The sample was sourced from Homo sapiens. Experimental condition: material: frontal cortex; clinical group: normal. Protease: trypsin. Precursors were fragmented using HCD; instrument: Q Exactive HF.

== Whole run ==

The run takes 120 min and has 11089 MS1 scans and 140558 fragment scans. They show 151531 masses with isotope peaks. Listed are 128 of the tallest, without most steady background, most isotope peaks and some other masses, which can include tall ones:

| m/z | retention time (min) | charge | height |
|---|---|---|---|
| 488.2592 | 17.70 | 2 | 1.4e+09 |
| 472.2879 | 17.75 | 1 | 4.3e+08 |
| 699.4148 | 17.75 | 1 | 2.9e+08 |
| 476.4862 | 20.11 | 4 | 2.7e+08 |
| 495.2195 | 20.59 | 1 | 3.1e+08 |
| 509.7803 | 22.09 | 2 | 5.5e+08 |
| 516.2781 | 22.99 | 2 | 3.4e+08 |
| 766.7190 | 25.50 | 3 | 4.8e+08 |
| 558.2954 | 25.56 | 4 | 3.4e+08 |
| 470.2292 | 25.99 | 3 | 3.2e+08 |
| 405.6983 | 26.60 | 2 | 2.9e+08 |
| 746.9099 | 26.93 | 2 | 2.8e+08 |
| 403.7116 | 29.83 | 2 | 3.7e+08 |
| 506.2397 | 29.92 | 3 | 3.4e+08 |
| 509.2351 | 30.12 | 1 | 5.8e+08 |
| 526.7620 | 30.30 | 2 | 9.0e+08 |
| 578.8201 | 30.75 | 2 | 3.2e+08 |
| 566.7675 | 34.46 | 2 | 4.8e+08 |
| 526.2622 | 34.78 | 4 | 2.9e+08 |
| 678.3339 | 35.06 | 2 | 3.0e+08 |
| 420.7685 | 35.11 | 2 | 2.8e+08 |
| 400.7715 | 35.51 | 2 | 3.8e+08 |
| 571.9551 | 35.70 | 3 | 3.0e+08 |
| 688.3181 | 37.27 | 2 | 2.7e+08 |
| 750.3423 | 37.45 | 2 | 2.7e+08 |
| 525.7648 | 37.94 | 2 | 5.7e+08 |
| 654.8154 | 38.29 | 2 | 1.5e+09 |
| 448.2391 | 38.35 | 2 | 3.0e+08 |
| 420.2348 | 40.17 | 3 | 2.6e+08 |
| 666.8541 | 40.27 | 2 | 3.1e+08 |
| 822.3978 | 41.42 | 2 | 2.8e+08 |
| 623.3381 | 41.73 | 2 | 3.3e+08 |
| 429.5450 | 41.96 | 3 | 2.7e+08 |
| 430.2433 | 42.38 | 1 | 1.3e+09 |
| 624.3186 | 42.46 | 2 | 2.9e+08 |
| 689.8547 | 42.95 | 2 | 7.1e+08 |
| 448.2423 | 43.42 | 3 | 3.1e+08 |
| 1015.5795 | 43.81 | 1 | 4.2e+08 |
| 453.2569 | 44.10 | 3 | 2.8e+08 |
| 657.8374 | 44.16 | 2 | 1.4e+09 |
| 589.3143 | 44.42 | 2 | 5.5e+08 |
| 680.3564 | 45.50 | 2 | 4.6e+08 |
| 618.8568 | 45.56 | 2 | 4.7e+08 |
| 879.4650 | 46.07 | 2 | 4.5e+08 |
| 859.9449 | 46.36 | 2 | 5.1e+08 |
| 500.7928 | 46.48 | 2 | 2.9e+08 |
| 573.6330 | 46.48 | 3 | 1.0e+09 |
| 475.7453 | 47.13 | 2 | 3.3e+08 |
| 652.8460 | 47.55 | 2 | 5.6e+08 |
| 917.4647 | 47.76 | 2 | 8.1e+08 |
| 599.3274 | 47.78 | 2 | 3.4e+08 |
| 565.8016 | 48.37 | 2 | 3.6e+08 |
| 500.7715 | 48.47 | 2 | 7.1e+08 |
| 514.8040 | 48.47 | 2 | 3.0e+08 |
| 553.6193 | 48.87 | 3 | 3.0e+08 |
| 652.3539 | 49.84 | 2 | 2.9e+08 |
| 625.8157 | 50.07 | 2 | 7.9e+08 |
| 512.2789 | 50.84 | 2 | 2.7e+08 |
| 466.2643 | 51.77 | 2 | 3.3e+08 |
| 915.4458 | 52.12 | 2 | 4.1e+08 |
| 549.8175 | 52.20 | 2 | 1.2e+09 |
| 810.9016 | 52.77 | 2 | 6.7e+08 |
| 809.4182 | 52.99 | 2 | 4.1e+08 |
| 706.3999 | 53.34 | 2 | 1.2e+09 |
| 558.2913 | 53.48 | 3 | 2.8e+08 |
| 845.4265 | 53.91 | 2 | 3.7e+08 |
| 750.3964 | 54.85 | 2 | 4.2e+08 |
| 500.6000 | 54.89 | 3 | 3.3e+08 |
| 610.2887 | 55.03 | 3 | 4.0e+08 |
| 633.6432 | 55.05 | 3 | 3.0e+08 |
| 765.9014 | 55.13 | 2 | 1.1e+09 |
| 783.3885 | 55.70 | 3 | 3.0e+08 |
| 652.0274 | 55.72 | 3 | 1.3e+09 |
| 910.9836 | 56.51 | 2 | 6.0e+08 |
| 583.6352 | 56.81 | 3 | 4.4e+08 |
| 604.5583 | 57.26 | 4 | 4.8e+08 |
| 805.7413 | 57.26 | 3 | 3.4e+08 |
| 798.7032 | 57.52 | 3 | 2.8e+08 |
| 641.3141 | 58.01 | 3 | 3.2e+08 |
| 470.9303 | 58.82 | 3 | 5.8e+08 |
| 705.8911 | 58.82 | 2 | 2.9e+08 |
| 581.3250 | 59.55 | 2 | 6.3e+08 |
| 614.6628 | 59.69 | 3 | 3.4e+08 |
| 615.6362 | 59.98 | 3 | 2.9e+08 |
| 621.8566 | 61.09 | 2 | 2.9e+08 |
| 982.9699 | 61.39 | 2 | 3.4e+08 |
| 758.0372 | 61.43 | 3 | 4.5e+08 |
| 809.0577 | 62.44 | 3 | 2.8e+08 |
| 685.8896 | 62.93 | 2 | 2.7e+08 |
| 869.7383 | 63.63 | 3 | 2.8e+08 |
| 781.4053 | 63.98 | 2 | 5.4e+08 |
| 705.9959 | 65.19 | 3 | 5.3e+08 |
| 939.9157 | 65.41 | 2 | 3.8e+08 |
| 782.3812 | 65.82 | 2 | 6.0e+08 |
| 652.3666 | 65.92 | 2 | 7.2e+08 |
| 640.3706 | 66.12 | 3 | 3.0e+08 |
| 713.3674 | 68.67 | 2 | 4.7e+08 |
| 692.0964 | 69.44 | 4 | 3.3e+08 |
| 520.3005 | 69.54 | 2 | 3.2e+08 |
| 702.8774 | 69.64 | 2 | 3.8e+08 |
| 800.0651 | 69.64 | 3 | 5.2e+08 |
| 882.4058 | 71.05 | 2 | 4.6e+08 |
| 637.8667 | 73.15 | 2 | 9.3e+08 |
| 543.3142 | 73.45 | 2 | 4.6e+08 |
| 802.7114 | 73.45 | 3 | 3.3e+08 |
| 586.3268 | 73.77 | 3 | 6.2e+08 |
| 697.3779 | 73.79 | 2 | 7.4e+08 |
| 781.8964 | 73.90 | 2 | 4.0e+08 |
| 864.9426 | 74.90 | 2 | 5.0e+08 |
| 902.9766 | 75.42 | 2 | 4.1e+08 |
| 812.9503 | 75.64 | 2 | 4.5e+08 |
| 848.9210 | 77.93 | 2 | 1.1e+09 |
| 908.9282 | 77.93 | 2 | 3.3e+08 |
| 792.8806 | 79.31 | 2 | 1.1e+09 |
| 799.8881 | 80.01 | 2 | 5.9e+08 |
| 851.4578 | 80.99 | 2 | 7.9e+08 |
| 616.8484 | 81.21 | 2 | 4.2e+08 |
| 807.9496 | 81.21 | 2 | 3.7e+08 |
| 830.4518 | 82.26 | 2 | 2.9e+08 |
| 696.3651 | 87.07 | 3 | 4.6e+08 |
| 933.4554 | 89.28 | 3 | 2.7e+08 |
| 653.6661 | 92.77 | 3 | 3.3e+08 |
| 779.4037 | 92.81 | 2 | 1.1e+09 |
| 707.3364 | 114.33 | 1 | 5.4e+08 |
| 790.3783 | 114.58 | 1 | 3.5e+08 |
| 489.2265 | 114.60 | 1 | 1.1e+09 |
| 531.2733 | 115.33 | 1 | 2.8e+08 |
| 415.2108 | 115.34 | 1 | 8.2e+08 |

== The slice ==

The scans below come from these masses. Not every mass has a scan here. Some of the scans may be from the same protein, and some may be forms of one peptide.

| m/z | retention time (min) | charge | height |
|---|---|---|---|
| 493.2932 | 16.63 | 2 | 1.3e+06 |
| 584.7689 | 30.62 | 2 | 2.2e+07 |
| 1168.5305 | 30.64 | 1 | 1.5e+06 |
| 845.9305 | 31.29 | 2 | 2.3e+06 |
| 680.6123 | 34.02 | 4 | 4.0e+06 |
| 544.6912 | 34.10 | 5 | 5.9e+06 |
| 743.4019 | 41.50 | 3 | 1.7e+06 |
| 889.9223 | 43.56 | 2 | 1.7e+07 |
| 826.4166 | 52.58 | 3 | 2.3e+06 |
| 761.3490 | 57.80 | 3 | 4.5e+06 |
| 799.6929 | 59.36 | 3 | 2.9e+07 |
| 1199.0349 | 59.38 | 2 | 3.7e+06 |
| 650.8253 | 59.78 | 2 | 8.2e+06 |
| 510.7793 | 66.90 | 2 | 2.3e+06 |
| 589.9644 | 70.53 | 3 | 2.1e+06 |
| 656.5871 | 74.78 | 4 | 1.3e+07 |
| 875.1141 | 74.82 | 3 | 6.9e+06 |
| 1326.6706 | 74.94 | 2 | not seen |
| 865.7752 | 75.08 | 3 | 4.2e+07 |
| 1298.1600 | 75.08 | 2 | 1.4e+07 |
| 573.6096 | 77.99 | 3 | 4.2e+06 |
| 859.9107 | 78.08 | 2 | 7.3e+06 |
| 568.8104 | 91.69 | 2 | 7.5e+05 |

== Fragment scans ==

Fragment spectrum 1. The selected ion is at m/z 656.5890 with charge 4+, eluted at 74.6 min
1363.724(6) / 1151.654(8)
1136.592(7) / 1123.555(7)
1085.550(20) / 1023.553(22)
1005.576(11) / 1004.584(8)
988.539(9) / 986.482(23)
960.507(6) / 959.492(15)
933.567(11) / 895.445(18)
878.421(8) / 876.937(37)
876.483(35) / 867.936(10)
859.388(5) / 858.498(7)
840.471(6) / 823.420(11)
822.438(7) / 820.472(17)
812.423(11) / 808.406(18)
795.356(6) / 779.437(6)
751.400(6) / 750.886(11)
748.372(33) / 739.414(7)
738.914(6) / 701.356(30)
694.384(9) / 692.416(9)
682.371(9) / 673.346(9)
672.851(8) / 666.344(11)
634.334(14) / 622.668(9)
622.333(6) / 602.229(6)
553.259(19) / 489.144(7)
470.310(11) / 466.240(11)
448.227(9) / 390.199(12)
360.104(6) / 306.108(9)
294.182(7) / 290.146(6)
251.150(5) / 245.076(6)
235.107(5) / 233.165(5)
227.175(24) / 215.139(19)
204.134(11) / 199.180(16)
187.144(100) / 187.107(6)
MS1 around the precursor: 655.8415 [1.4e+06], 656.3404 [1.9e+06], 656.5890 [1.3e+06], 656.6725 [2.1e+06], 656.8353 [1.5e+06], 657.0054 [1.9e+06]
Peptide call: LHGGTPANFLDVGGGATVHQVTEAFK (prob. 99%)
From: Succinate--CoA ligase [ADP-forming] subunit beta, mitochondrial (SUCLA2, Q9P2R7)
Peak labels: b8 (748.372); y14 2+ (701.356); y19-H2O 2+ (986.482); y16 2+ (808.406); b9 (895.445); y8 (959.492); b7 (634.334); b5 (466.240); y15 2+ (750.886); b9 2+ (448.227); y6 (694.384); b9-NH3 (878.421); y13 2+ (672.851); y7 (822.438); b11 (1123.555); y2 (294.182); b2 (251.150)

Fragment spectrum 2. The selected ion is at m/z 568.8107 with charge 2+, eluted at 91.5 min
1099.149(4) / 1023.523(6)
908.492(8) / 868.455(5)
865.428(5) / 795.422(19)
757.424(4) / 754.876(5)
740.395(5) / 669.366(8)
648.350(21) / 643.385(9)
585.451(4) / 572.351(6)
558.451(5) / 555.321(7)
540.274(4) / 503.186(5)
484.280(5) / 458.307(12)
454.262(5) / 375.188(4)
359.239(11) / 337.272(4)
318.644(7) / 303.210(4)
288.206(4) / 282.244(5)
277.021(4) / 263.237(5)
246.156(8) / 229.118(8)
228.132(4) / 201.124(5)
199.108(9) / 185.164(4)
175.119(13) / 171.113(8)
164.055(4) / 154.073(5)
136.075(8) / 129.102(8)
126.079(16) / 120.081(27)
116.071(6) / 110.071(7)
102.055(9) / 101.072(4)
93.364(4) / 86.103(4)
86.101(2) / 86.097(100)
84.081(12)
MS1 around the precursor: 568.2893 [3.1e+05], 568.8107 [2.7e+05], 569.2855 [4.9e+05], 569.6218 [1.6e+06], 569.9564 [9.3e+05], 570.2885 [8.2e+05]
Peptide call: LDLFSC[Carbamidomethyl]LLR (prob. 99%)
From: BMP/retinoic acid-inducible neural-specific protein 2 (BRINP2, Q9C0B6) (or a close relative)
Peak labels: immonium L/I (86.097); immonium F (120.081); y5 (648.350); y6 (795.422); y1 (175.119); b2 (229.118); y7 (908.492); y8 (1023.523); a2 (201.124); y2 (288.206)

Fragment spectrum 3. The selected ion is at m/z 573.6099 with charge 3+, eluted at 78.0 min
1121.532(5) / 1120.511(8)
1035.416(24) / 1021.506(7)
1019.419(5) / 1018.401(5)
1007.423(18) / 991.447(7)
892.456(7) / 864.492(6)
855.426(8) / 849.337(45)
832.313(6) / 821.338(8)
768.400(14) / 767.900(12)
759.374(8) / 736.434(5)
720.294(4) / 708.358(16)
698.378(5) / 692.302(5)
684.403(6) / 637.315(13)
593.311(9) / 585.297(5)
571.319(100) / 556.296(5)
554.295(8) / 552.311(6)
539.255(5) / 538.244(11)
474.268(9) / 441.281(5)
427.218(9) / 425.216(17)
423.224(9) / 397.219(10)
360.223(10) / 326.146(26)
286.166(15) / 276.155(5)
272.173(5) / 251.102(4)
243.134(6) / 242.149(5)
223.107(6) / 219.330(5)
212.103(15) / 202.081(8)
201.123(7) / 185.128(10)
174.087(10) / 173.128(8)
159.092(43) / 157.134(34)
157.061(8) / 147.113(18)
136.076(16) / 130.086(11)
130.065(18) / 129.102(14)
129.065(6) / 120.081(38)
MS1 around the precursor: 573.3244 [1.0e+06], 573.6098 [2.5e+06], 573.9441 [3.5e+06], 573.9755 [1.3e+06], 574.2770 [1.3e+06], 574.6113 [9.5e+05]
Peptide call: NSLQYSAKEHGMPEK (prob. 90%)
From: PHD finger protein 20-like protein 1 (PHF20L1, A8MW92)
Peak labels: y1 (147.113); b4-H2O (425.216); immonium Y (136.076); y1-H2O (129.102); y1-NH3 (130.086); a2 (174.087); b2 (202.081); y13 2+ (759.374); b8 (892.456); b9 (1021.506); y2 (276.155)

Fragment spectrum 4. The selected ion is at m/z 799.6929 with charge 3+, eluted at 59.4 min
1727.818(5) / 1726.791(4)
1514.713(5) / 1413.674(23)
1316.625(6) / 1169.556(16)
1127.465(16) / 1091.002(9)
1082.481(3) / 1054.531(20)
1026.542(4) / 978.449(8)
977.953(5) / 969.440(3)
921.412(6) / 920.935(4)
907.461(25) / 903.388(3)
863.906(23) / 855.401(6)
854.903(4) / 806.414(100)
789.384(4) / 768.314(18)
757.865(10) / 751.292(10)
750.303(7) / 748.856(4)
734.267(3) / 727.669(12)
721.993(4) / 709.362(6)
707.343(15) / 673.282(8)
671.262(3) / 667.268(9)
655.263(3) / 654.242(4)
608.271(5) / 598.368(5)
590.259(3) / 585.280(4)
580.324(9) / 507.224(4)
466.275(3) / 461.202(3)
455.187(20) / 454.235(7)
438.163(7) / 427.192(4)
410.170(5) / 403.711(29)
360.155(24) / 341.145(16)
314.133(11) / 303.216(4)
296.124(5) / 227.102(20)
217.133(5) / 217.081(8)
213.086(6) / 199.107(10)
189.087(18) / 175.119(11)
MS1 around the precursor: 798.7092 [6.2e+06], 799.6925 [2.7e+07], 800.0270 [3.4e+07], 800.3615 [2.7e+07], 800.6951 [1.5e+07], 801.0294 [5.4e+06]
Peptide call: DTPENNPDTPFDFTPENYKR (prob. 99%)
From: NADH dehydrogenase [ubiquinone] flavoprotein 2, mitochondrial (NDUFV2, P19404)
Peak labels: y6 (806.414); y6 2+ (403.711); y7 (907.461); int(PFD) (360.155); y11 (1413.674); y14 2+ (863.906); int(PENN) (455.187); int(PE) (227.102); y8 (1054.531); a2 (189.087); b7 (768.314); int(PEN) (341.145); y9 (1169.556); y11 2+ (707.343); y18 3+ (727.669); y1 (175.119); b3 (314.133); int(TP) (199.107); y12 2+ (757.865); b7-NH3 (751.292); int(PENNPD) (667.268); y4 (580.324); y18 2+ (1091.002); b2 (217.081); int(PDTPFD) (673.282); y16 2+ isotope (978.449); y7 2+ (454.235); b7-H2O (750.303); int(PD) (213.086); y10 (1316.625); y14-NH3 2+ (855.401); y5 (709.362); int(PFDFT) (608.271); int(FDF) (410.170); b3-H2O (296.124); y16 2+ (977.953); y12 (1514.713); y14-H2O 2+ (854.903); y14 (1726.791); y2 (303.216); y12-H2O 2+ (748.856); y15 2+ (920.935); y6-NH3 (789.384); y9 2+ (585.280); int(PFDF) (507.224); b6-NH3 (654.242); y3 (466.275); y18-NH3 2+ (1082.481); int(DTPF) (461.202); b6 (671.262); y16-NH3 2+ (969.440)

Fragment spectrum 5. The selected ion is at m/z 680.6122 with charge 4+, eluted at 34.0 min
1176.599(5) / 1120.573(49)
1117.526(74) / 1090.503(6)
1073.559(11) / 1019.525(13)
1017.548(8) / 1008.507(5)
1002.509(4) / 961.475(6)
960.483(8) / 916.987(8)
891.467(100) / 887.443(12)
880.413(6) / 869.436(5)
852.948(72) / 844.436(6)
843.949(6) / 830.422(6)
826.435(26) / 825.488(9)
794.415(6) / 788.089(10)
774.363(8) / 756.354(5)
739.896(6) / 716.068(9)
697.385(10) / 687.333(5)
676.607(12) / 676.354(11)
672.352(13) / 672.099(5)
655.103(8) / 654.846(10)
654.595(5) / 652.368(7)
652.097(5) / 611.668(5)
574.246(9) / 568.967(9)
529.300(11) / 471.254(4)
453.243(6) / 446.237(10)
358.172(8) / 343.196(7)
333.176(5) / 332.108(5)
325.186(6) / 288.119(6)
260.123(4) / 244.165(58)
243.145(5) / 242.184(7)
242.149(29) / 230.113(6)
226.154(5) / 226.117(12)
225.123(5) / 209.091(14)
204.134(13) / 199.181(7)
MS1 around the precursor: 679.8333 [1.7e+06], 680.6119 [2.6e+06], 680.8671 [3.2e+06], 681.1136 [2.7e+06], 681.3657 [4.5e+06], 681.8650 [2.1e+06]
Peptide call: NKDTDISIKPEGVREPDKPAPVEGK (prob. 99%)
From: Reticulon-1 (RTN1, Q16799)
Peak labels: y16 2+ (852.948); y23 3+ (826.435); y2 (204.134); b8 (887.443); precursor-NH3 4+ isotope (676.607); b2-NH3 (226.117); y5 (529.300); precursor-NH3 4+ (676.354); y22 3+ (788.089); y7 (697.385); y20 3+ (716.068); b5 (574.246); y16 3+ (568.967); y8 (825.488); y17 2+ (916.987); b7 (774.363); b3 (358.172); y14 2+ (739.896); b4 2+ (230.113); y16-NH3 2+ (844.436); y16-H2O 2+ (843.949); int(DTD) (332.108); y17 3+ (611.668); b6 (687.333); b8-H2O (869.436); b7-H2O (756.354); y3 (333.176); b2 (243.145); y24 4+ (652.097)

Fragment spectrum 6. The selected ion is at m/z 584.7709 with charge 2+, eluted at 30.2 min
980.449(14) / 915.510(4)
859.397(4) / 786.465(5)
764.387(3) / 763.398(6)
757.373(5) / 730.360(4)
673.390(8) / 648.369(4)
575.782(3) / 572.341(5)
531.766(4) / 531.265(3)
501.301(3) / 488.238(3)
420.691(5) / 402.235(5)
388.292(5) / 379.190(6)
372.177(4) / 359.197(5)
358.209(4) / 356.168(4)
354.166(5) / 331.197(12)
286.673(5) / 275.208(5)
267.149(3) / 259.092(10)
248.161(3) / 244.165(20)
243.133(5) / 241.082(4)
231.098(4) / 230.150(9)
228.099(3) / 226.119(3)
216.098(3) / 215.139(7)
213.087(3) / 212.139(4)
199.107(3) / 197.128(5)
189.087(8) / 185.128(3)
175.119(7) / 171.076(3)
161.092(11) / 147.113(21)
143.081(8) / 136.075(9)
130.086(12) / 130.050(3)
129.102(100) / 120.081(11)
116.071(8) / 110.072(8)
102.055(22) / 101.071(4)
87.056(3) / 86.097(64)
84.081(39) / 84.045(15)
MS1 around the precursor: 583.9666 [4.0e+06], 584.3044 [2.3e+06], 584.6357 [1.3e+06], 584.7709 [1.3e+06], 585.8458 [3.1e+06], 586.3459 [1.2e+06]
Peptide call: STGC[Carbamidomethyl]DFAVSPK (prob. 98%)
From: Succinyl-CoA:3-ketoacid coenzyme A transferase 1, mitochondrial (OXCT1, P55809)
Peak labels: y1-H2O (129.102); immonium K-NH3 (84.081); y1 (147.113); y2 (244.165); y9 (980.449); y1-NH3 (130.086); y3 (331.197); a2 (161.092); immonium F (120.081); b2 (189.087); y7 (763.398); y6 (648.369); b3-H2O (228.099); y5 (501.301); b2-H2O (171.076)

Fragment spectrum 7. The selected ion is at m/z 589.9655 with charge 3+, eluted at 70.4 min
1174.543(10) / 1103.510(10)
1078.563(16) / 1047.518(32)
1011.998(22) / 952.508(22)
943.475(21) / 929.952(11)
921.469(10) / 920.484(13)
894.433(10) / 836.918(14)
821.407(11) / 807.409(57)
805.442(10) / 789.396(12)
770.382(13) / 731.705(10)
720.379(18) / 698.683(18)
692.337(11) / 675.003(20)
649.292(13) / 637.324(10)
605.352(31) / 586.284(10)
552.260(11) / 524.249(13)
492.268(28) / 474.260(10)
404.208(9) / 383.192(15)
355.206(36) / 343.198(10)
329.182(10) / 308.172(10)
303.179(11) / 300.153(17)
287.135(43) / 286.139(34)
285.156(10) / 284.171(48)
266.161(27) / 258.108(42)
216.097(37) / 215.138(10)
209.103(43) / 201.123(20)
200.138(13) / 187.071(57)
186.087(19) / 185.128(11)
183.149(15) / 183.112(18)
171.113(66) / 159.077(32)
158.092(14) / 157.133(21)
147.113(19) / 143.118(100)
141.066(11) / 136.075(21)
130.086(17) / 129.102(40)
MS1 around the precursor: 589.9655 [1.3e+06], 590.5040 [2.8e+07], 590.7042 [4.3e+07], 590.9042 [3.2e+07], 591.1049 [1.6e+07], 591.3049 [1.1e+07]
Peptide call: KSPDFNLTGSQSNMLK via the M+1 peak (prob. 50%); alternatively anything else (prob. 50%)
From: Glutamate receptor ionotropic, NMDA 2A (GRIN2A, Q12879), if the peptide is right
Peak labels: y7 (807.409); y1-H2O (129.102); b10 (1047.518); y1 (147.113); y6 (720.379); y1-NH3 (130.086); y10 (1078.563); y7-H2O (789.396); y7 2+ (404.208)

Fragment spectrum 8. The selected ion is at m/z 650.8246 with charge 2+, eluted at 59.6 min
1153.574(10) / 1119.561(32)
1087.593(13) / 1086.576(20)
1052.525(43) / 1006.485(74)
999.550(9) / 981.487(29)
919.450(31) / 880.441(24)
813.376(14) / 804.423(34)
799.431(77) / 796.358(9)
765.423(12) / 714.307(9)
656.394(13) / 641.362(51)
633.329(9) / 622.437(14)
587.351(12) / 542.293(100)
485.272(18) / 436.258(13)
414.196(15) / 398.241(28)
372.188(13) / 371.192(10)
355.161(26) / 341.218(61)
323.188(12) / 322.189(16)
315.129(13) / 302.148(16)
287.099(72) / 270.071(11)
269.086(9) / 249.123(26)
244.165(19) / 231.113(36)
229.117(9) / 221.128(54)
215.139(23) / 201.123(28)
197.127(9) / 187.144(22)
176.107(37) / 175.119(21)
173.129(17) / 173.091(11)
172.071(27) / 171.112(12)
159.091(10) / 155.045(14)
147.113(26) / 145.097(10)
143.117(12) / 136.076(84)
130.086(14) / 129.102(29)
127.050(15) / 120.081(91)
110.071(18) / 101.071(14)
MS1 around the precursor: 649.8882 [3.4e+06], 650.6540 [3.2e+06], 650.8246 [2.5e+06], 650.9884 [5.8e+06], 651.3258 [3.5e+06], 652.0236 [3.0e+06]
Peptide call: FTATDLSEFAAK (prob. 99%)
From: 3-ketoacyl-CoA thiolase, mitochondrial (ACAA2, P42765)
Peak labels: immonium F (120.081); a2 (221.128); y10 (1052.525); b2-H2O (231.113); y1-H2O (129.102); y9 (981.487); y2-NH3 (201.123); b2 (249.123); y1 (147.113); y8 (880.441); b3-H2O (302.148); y1-NH3 (130.086); y4 (436.258); y11 (1153.574)

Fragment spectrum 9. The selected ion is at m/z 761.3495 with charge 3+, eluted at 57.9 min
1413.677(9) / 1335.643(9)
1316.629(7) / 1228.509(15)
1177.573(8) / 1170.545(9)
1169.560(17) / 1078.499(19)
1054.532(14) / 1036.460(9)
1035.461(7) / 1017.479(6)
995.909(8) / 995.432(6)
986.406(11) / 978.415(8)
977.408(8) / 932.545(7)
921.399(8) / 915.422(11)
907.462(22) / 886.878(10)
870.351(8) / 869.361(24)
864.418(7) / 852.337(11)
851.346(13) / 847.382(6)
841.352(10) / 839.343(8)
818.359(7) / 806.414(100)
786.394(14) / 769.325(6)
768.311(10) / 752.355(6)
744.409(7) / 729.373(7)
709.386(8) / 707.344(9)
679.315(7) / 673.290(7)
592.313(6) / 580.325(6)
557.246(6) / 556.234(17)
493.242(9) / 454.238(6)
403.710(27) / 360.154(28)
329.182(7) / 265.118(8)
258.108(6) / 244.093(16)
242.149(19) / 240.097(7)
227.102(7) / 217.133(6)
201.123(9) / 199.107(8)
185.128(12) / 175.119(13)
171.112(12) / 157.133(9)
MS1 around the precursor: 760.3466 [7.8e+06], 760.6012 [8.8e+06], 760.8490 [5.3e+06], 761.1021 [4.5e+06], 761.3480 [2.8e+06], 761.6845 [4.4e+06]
Relative to scan 4, this peptide measures about 115.03 Da lighter. Shared peaks include that scan's y6 2+, y7, y7 2+, y8, y9, y10, y11 and y11 2+. Moved by the same mass: scan 4's b3 to 199.107 (b2 here), b6 to 556.234 (b5 here).
Peptide call: TPENNPDTPFDFTPENYKR (prob. 98%)
From: NADH dehydrogenase [ubiquinone] flavoprotein 2, mitochondrial (NDUFV2, P19404)
Peak labels: y6 (806.414); int(PFD) (360.154); y6 2+ (403.710); b8 (869.361); y7 (907.462); b5 (556.234); y9 (1169.560); int(EN) (244.093); b11 (1228.509); y8 (1054.532); y1 (175.119); b8-H2O (851.346); a2 (171.112); b8-NH3 (852.337); b7 (768.311); y11 2+ (707.344); y11 (1413.677); b2 (199.107); y10 (1316.629); int(PE) (227.102); y4 (580.325); y7 2+ (454.238)

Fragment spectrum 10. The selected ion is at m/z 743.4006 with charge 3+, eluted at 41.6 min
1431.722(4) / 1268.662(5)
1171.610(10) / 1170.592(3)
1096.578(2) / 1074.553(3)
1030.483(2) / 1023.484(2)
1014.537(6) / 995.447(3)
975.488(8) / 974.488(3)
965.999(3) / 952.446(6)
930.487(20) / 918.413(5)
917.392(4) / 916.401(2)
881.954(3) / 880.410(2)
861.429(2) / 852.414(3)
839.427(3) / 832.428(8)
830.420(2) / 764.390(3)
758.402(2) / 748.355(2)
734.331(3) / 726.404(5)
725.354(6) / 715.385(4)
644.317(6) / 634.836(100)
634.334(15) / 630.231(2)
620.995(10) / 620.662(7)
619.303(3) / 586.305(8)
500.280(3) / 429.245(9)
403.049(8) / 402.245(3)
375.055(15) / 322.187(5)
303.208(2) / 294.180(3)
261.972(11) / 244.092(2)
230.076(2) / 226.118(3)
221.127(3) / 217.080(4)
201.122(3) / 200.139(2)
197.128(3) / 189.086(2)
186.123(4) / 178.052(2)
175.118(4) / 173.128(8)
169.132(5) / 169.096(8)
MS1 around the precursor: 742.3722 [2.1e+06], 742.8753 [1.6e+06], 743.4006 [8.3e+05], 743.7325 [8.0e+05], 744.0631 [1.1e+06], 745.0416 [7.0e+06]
Peptide call: SLPAPVAQRPDSPGGGLQAPGQK (prob. 90%)
From: Intracellular hyaluronan-binding protein 4 (HABP4, Q5JVS0)
Peak labels: y19 2+ (930.487); y4 (429.245); y17 2+ (832.428); a2 (173.128); y21 2+ (1014.537); y20 2+ (965.999); b2 (201.122); y5 (500.280); y18 2+ (881.954); y12 (1096.578)

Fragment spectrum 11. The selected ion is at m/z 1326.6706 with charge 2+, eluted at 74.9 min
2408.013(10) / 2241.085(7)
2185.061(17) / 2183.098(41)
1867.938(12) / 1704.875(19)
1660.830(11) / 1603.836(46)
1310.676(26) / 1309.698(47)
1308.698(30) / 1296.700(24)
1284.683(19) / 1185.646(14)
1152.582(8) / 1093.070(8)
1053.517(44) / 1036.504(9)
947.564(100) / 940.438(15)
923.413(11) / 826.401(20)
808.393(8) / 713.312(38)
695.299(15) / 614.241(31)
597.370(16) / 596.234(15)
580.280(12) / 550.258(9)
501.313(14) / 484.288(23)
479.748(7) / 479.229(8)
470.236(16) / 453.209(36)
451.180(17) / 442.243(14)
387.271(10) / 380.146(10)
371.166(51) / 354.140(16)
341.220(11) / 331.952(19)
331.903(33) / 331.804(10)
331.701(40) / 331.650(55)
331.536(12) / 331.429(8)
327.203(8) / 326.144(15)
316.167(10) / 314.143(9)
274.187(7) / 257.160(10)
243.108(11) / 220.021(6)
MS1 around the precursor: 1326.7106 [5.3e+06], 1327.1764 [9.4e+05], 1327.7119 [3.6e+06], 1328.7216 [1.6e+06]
Peptide call: [Carbamidomethyl]-AGGAGVPAFYTPTGYGTLVQEGGSPIK (prob. 30%); alternatively anything else (prob. 70%)
From: Succinyl-CoA:3-ketoacid coenzyme A transferase 1, mitochondrial (OXCT1, P55809), if the peptide is right
Peak labels: b5 (371.166); y16 (1603.836); y21 (2183.098); y17 (1704.875); b6 (470.236); a6 (442.243); y12 (1185.646); y18 (1867.938); b3 (243.108); b4 (314.143)

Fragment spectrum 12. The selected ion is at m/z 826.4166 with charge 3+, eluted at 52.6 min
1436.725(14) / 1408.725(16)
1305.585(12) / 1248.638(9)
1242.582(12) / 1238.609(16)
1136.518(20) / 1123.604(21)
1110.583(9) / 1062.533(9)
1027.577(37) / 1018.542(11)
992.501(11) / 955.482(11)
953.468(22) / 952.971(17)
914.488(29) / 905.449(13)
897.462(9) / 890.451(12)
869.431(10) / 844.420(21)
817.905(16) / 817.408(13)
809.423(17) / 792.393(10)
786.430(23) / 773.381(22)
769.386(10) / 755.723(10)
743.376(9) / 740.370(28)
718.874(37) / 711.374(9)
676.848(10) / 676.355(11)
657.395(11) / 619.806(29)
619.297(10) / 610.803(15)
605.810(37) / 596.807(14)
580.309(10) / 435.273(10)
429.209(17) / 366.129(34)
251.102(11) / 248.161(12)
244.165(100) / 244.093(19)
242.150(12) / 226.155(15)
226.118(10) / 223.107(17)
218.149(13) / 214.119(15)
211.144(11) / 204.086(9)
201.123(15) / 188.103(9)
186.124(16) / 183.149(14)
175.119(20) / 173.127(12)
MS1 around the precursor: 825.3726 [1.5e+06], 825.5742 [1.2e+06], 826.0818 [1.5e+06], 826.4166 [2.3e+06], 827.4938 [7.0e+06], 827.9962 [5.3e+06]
Peptide call: NLSLHEYMSMELLQEAGVSVPK via the M+2 peak (prob. 90%)
From: Succinate--CoA ligase [ADP-forming] subunit beta, mitochondrial (SUCLA2, Q9P2R7)
Peak labels: y2 (244.165); y10 (1027.577); y9 (914.488); y8 (786.430); b7 2+ (429.209); y2-H2O (226.155); y7 (657.395); y9-NH3 (897.462)

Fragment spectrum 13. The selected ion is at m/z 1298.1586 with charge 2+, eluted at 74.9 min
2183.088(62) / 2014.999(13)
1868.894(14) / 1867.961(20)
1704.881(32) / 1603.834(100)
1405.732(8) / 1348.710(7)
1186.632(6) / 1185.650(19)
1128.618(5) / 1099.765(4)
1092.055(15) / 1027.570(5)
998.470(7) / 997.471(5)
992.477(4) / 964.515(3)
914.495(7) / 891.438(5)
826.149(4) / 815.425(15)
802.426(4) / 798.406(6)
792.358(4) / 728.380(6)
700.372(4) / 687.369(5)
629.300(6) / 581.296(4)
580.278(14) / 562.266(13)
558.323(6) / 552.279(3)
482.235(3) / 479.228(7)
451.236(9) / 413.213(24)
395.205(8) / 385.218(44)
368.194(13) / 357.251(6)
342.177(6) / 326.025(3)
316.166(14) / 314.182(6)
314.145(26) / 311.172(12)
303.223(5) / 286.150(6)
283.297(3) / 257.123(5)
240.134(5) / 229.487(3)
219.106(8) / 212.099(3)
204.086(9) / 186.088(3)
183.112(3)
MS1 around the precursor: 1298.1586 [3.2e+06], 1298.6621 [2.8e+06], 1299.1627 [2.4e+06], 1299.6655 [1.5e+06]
Peptide call: AGGAGVPAFYTPTGYGTLVQEGGSPIK (prob. 99%)
From: Succinyl-CoA:3-ketoacid coenzyme A transferase 1, mitochondrial (OXCT1, P55809)
Peak labels: y16 (1603.834); y21 (2183.088); a6 (385.218); y17 (1704.881); b5 (314.145); b6 (413.213); y18 (1867.961); y12 (1185.650); y21 2+ (1092.055); y8 (815.425); int(PAFYT) (580.278); int(PAF) (316.166); y19 (2014.999); y14 (1405.732); b6-H2O (395.205); y13 (1348.710); y9 (914.495); int(PAFY) (479.228); b9 (728.380); a5 (286.150); y6 (558.323); y3 (357.251); y8-NH3 (798.406); y7 (687.369); y11 (1128.618); b4 (257.123); b10 (891.438); y10 (1027.570); b11 (992.477); b8 (581.296); y16 2+ (802.426); b3 (186.088)

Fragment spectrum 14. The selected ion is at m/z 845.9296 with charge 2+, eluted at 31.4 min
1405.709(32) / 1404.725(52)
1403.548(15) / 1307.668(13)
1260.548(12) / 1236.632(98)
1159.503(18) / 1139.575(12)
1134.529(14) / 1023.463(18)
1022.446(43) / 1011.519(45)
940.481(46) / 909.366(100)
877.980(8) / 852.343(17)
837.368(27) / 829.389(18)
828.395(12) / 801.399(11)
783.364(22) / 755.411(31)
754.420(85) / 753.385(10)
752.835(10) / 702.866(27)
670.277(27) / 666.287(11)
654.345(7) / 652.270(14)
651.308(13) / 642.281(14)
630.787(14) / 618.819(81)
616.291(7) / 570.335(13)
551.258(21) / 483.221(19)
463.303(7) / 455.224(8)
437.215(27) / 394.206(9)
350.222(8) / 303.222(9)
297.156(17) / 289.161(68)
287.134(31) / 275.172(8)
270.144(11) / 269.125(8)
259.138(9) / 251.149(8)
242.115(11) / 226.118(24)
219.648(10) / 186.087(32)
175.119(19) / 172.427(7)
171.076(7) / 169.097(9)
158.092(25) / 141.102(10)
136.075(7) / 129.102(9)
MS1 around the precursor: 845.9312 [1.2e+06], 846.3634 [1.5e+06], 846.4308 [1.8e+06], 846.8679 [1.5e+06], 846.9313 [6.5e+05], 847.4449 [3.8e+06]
Peptide call: [Carbamidomethyl]-GATPAPQAGEPSPGLGAR (prob. 55%); alternatively anything else (prob. 45%)
From: Reticulon-1 (RTN1, Q16799), if the peptide is right
Peak labels: y13 (1236.632); y8 (754.420); y13 2+ (618.819); y15 (1404.725); y10 (940.481); y11 (1011.519); b2 (186.087); b3 (287.134); y15 2+ (702.866); b5-H2O (437.215); a2 (158.092); int(PQ) (226.118); int(PQAGE) (483.221); y1 (175.119); int(APQ) (297.156); y14 (1307.668); y6 (570.335); y12 (1139.575); int(ATP) (270.144); int(SPG) (242.115); int(PA-CO) (141.102); y16 2+ (753.385); int(PA) (169.097); int(PAPQ) (394.206); a3 (259.138); b5 (455.224); b3-H2O (269.125)

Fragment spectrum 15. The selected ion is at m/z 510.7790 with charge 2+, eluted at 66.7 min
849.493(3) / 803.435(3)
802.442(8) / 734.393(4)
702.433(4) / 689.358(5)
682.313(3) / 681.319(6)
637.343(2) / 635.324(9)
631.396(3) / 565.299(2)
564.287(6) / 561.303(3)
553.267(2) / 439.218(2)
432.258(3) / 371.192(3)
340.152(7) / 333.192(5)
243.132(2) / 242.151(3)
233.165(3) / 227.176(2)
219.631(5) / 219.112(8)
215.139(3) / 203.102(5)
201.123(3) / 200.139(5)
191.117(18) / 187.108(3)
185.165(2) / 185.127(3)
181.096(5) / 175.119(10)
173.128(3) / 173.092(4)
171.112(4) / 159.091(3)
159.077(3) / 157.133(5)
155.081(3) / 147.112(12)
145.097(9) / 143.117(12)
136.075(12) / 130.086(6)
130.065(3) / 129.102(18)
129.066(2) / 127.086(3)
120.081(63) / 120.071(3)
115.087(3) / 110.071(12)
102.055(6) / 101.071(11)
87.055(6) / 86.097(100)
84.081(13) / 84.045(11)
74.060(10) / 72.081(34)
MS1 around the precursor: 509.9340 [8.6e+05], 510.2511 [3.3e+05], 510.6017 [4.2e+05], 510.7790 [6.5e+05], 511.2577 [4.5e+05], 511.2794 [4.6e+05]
Peptide call: AFLQEVWK (prob. 90%)
From: Valine--tRNA ligase (VARS1, P26640)
Peak labels: immonium L/I (86.097); immonium F (120.081); immonium V (72.081); y1-H2O (129.102); a2 (191.117); immonium K-NH3 (84.081); y1 (147.112); immonium E-H2O (84.045); immonium Q (101.071); y6 (802.442); b2 (219.112); y1-NH3 (130.086); immonium E (102.055); y2 (333.192); y5 (689.358); int(LQ) (242.151); y4 (561.303); int(LQE) (371.192); immonium W (159.091); y3 (432.258)

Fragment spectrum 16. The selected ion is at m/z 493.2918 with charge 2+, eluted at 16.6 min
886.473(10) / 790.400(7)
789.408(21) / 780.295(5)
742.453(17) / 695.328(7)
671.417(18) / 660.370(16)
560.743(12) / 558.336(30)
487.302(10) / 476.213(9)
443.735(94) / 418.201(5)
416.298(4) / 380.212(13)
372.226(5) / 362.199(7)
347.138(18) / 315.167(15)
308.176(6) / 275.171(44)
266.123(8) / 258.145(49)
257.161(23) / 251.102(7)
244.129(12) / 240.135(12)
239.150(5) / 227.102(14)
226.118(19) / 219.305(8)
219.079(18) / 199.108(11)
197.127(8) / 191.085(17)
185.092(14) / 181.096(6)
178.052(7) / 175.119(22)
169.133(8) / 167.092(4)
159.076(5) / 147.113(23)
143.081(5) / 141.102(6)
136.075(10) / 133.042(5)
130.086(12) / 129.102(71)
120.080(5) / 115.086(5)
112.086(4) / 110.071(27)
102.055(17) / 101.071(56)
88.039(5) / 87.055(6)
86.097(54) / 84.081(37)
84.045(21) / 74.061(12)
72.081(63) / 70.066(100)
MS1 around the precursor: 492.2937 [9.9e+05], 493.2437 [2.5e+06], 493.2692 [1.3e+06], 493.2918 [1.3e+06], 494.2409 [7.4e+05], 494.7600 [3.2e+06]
Peptide call: GSVAIASKPR (prob. 75%); alternatively DKITRPGAK (prob. 5%); alternatively anything else (prob. 20%)
Another sequence also explains some of the peaks.
From: Succinyl-CoA:3-ketoacid coenzyme A transferase 1, mitochondrial (OXCT1, P55809), if the peptide is right
Peak labels (top candidate): immonium P (70.066); immonium V (72.081); immonium L/I (86.097); int(SVA) (258.145); immonium K-NH3 (84.081); y5 (558.336); y1 (175.119); b3-H2O (226.118); y6 (671.417); y7 (742.453); b4 (315.167); int(SVA-H2O) (240.135); b3 (244.129); y4 (487.302); immonium R-NH3 (112.086)

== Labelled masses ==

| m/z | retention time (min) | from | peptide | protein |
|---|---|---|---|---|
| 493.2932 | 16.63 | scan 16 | GSVAIASKPR (uncertain) | OXCT1, if the peptide is right |
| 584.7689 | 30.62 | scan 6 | STGC[Carbamidomethyl]DFAVSPK | OXCT1 |
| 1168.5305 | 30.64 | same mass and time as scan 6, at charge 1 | STGC[Carbamidomethyl]DFAVSPK | OXCT1 |
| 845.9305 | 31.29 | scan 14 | [Carbamidomethyl]-GATPAPQAGEPSPGLGAR (uncertain) | RTN1, if the peptide is right |
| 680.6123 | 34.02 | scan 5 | NKDTDISIKPEGVREPDKPAPVEGK | RTN1 |
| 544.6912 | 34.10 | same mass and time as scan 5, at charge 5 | NKDTDISIKPEGVREPDKPAPVEGK | RTN1 |
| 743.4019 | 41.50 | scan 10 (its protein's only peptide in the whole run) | SLPAPVAQRPDSPGGGLQAPGQK | HABP4 (rests on one peptide) |
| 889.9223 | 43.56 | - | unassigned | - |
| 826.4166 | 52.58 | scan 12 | NLSLHEYMSMELLQEAGVSVPK via the M+2 peak | SUCLA2 |
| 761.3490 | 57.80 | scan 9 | TPENNPDTPFDFTPENYKR | NDUFV2 |
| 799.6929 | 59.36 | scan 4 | DTPENNPDTPFDFTPENYKR | NDUFV2 |
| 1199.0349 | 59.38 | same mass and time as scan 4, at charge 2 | DTPENNPDTPFDFTPENYKR | NDUFV2 |
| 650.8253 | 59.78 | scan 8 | FTATDLSEFAAK | ACAA2 |
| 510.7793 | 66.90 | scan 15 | AFLQEVWK | VARS1 |
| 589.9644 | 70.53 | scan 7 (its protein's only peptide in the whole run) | KSPDFNLTGSQSNMLK via the M+1 peak (only a guess) | GRIN2A, if the peptide is right (rests on one peptide) |
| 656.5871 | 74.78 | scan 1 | LHGGTPANFLDVGGGATVHQVTEAFK | SUCLA2 |
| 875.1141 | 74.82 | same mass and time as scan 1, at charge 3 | LHGGTPANFLDVGGGATVHQVTEAFK | SUCLA2 |
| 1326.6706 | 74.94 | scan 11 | [Carbamidomethyl]-AGGAGVPAFYTPTGYGTLVQEGGSPIK (only a guess) | OXCT1, if the peptide is right |
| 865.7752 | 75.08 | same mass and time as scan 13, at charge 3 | AGGAGVPAFYTPTGYGTLVQEGGSPIK | OXCT1 |
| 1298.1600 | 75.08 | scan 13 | AGGAGVPAFYTPTGYGTLVQEGGSPIK | OXCT1 |
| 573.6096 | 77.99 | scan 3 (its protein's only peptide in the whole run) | NSLQYSAKEHGMPEK | PHF20L1 (rests on one peptide) |
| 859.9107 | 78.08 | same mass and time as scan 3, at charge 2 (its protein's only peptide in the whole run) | NSLQYSAKEHGMPEK | PHF20L1 (rests on one peptide) |
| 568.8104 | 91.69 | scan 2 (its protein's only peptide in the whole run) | LDLFSC[Carbamidomethyl]LLR | BRINP2 (or a close relative) (rests on one peptide) |

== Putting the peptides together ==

- Scans 1 and 12: 2 peptides of Succinate--CoA ligase [ADP-forming] subunit beta, mitochondrial (SUCLA2, Q9P2R7). These scans cover residues 52-73 and 337-362 of its 463 residues.
- Scans 4 and 9: 2 peptides of NADH dehydrogenase [ubiquinone] flavoprotein 2, mitochondrial (NDUFV2, P19404). These scans cover residues 43-62 of its 249 residues.
- Scans 6 and 13: 2 peptides of Succinyl-CoA:3-ketoacid coenzyme A transferase 1, mitochondrial (OXCT1, P55809). These scans cover residues 147-173 and 501-511 of its 520 residues. Scans 11 and 16 may belong here too.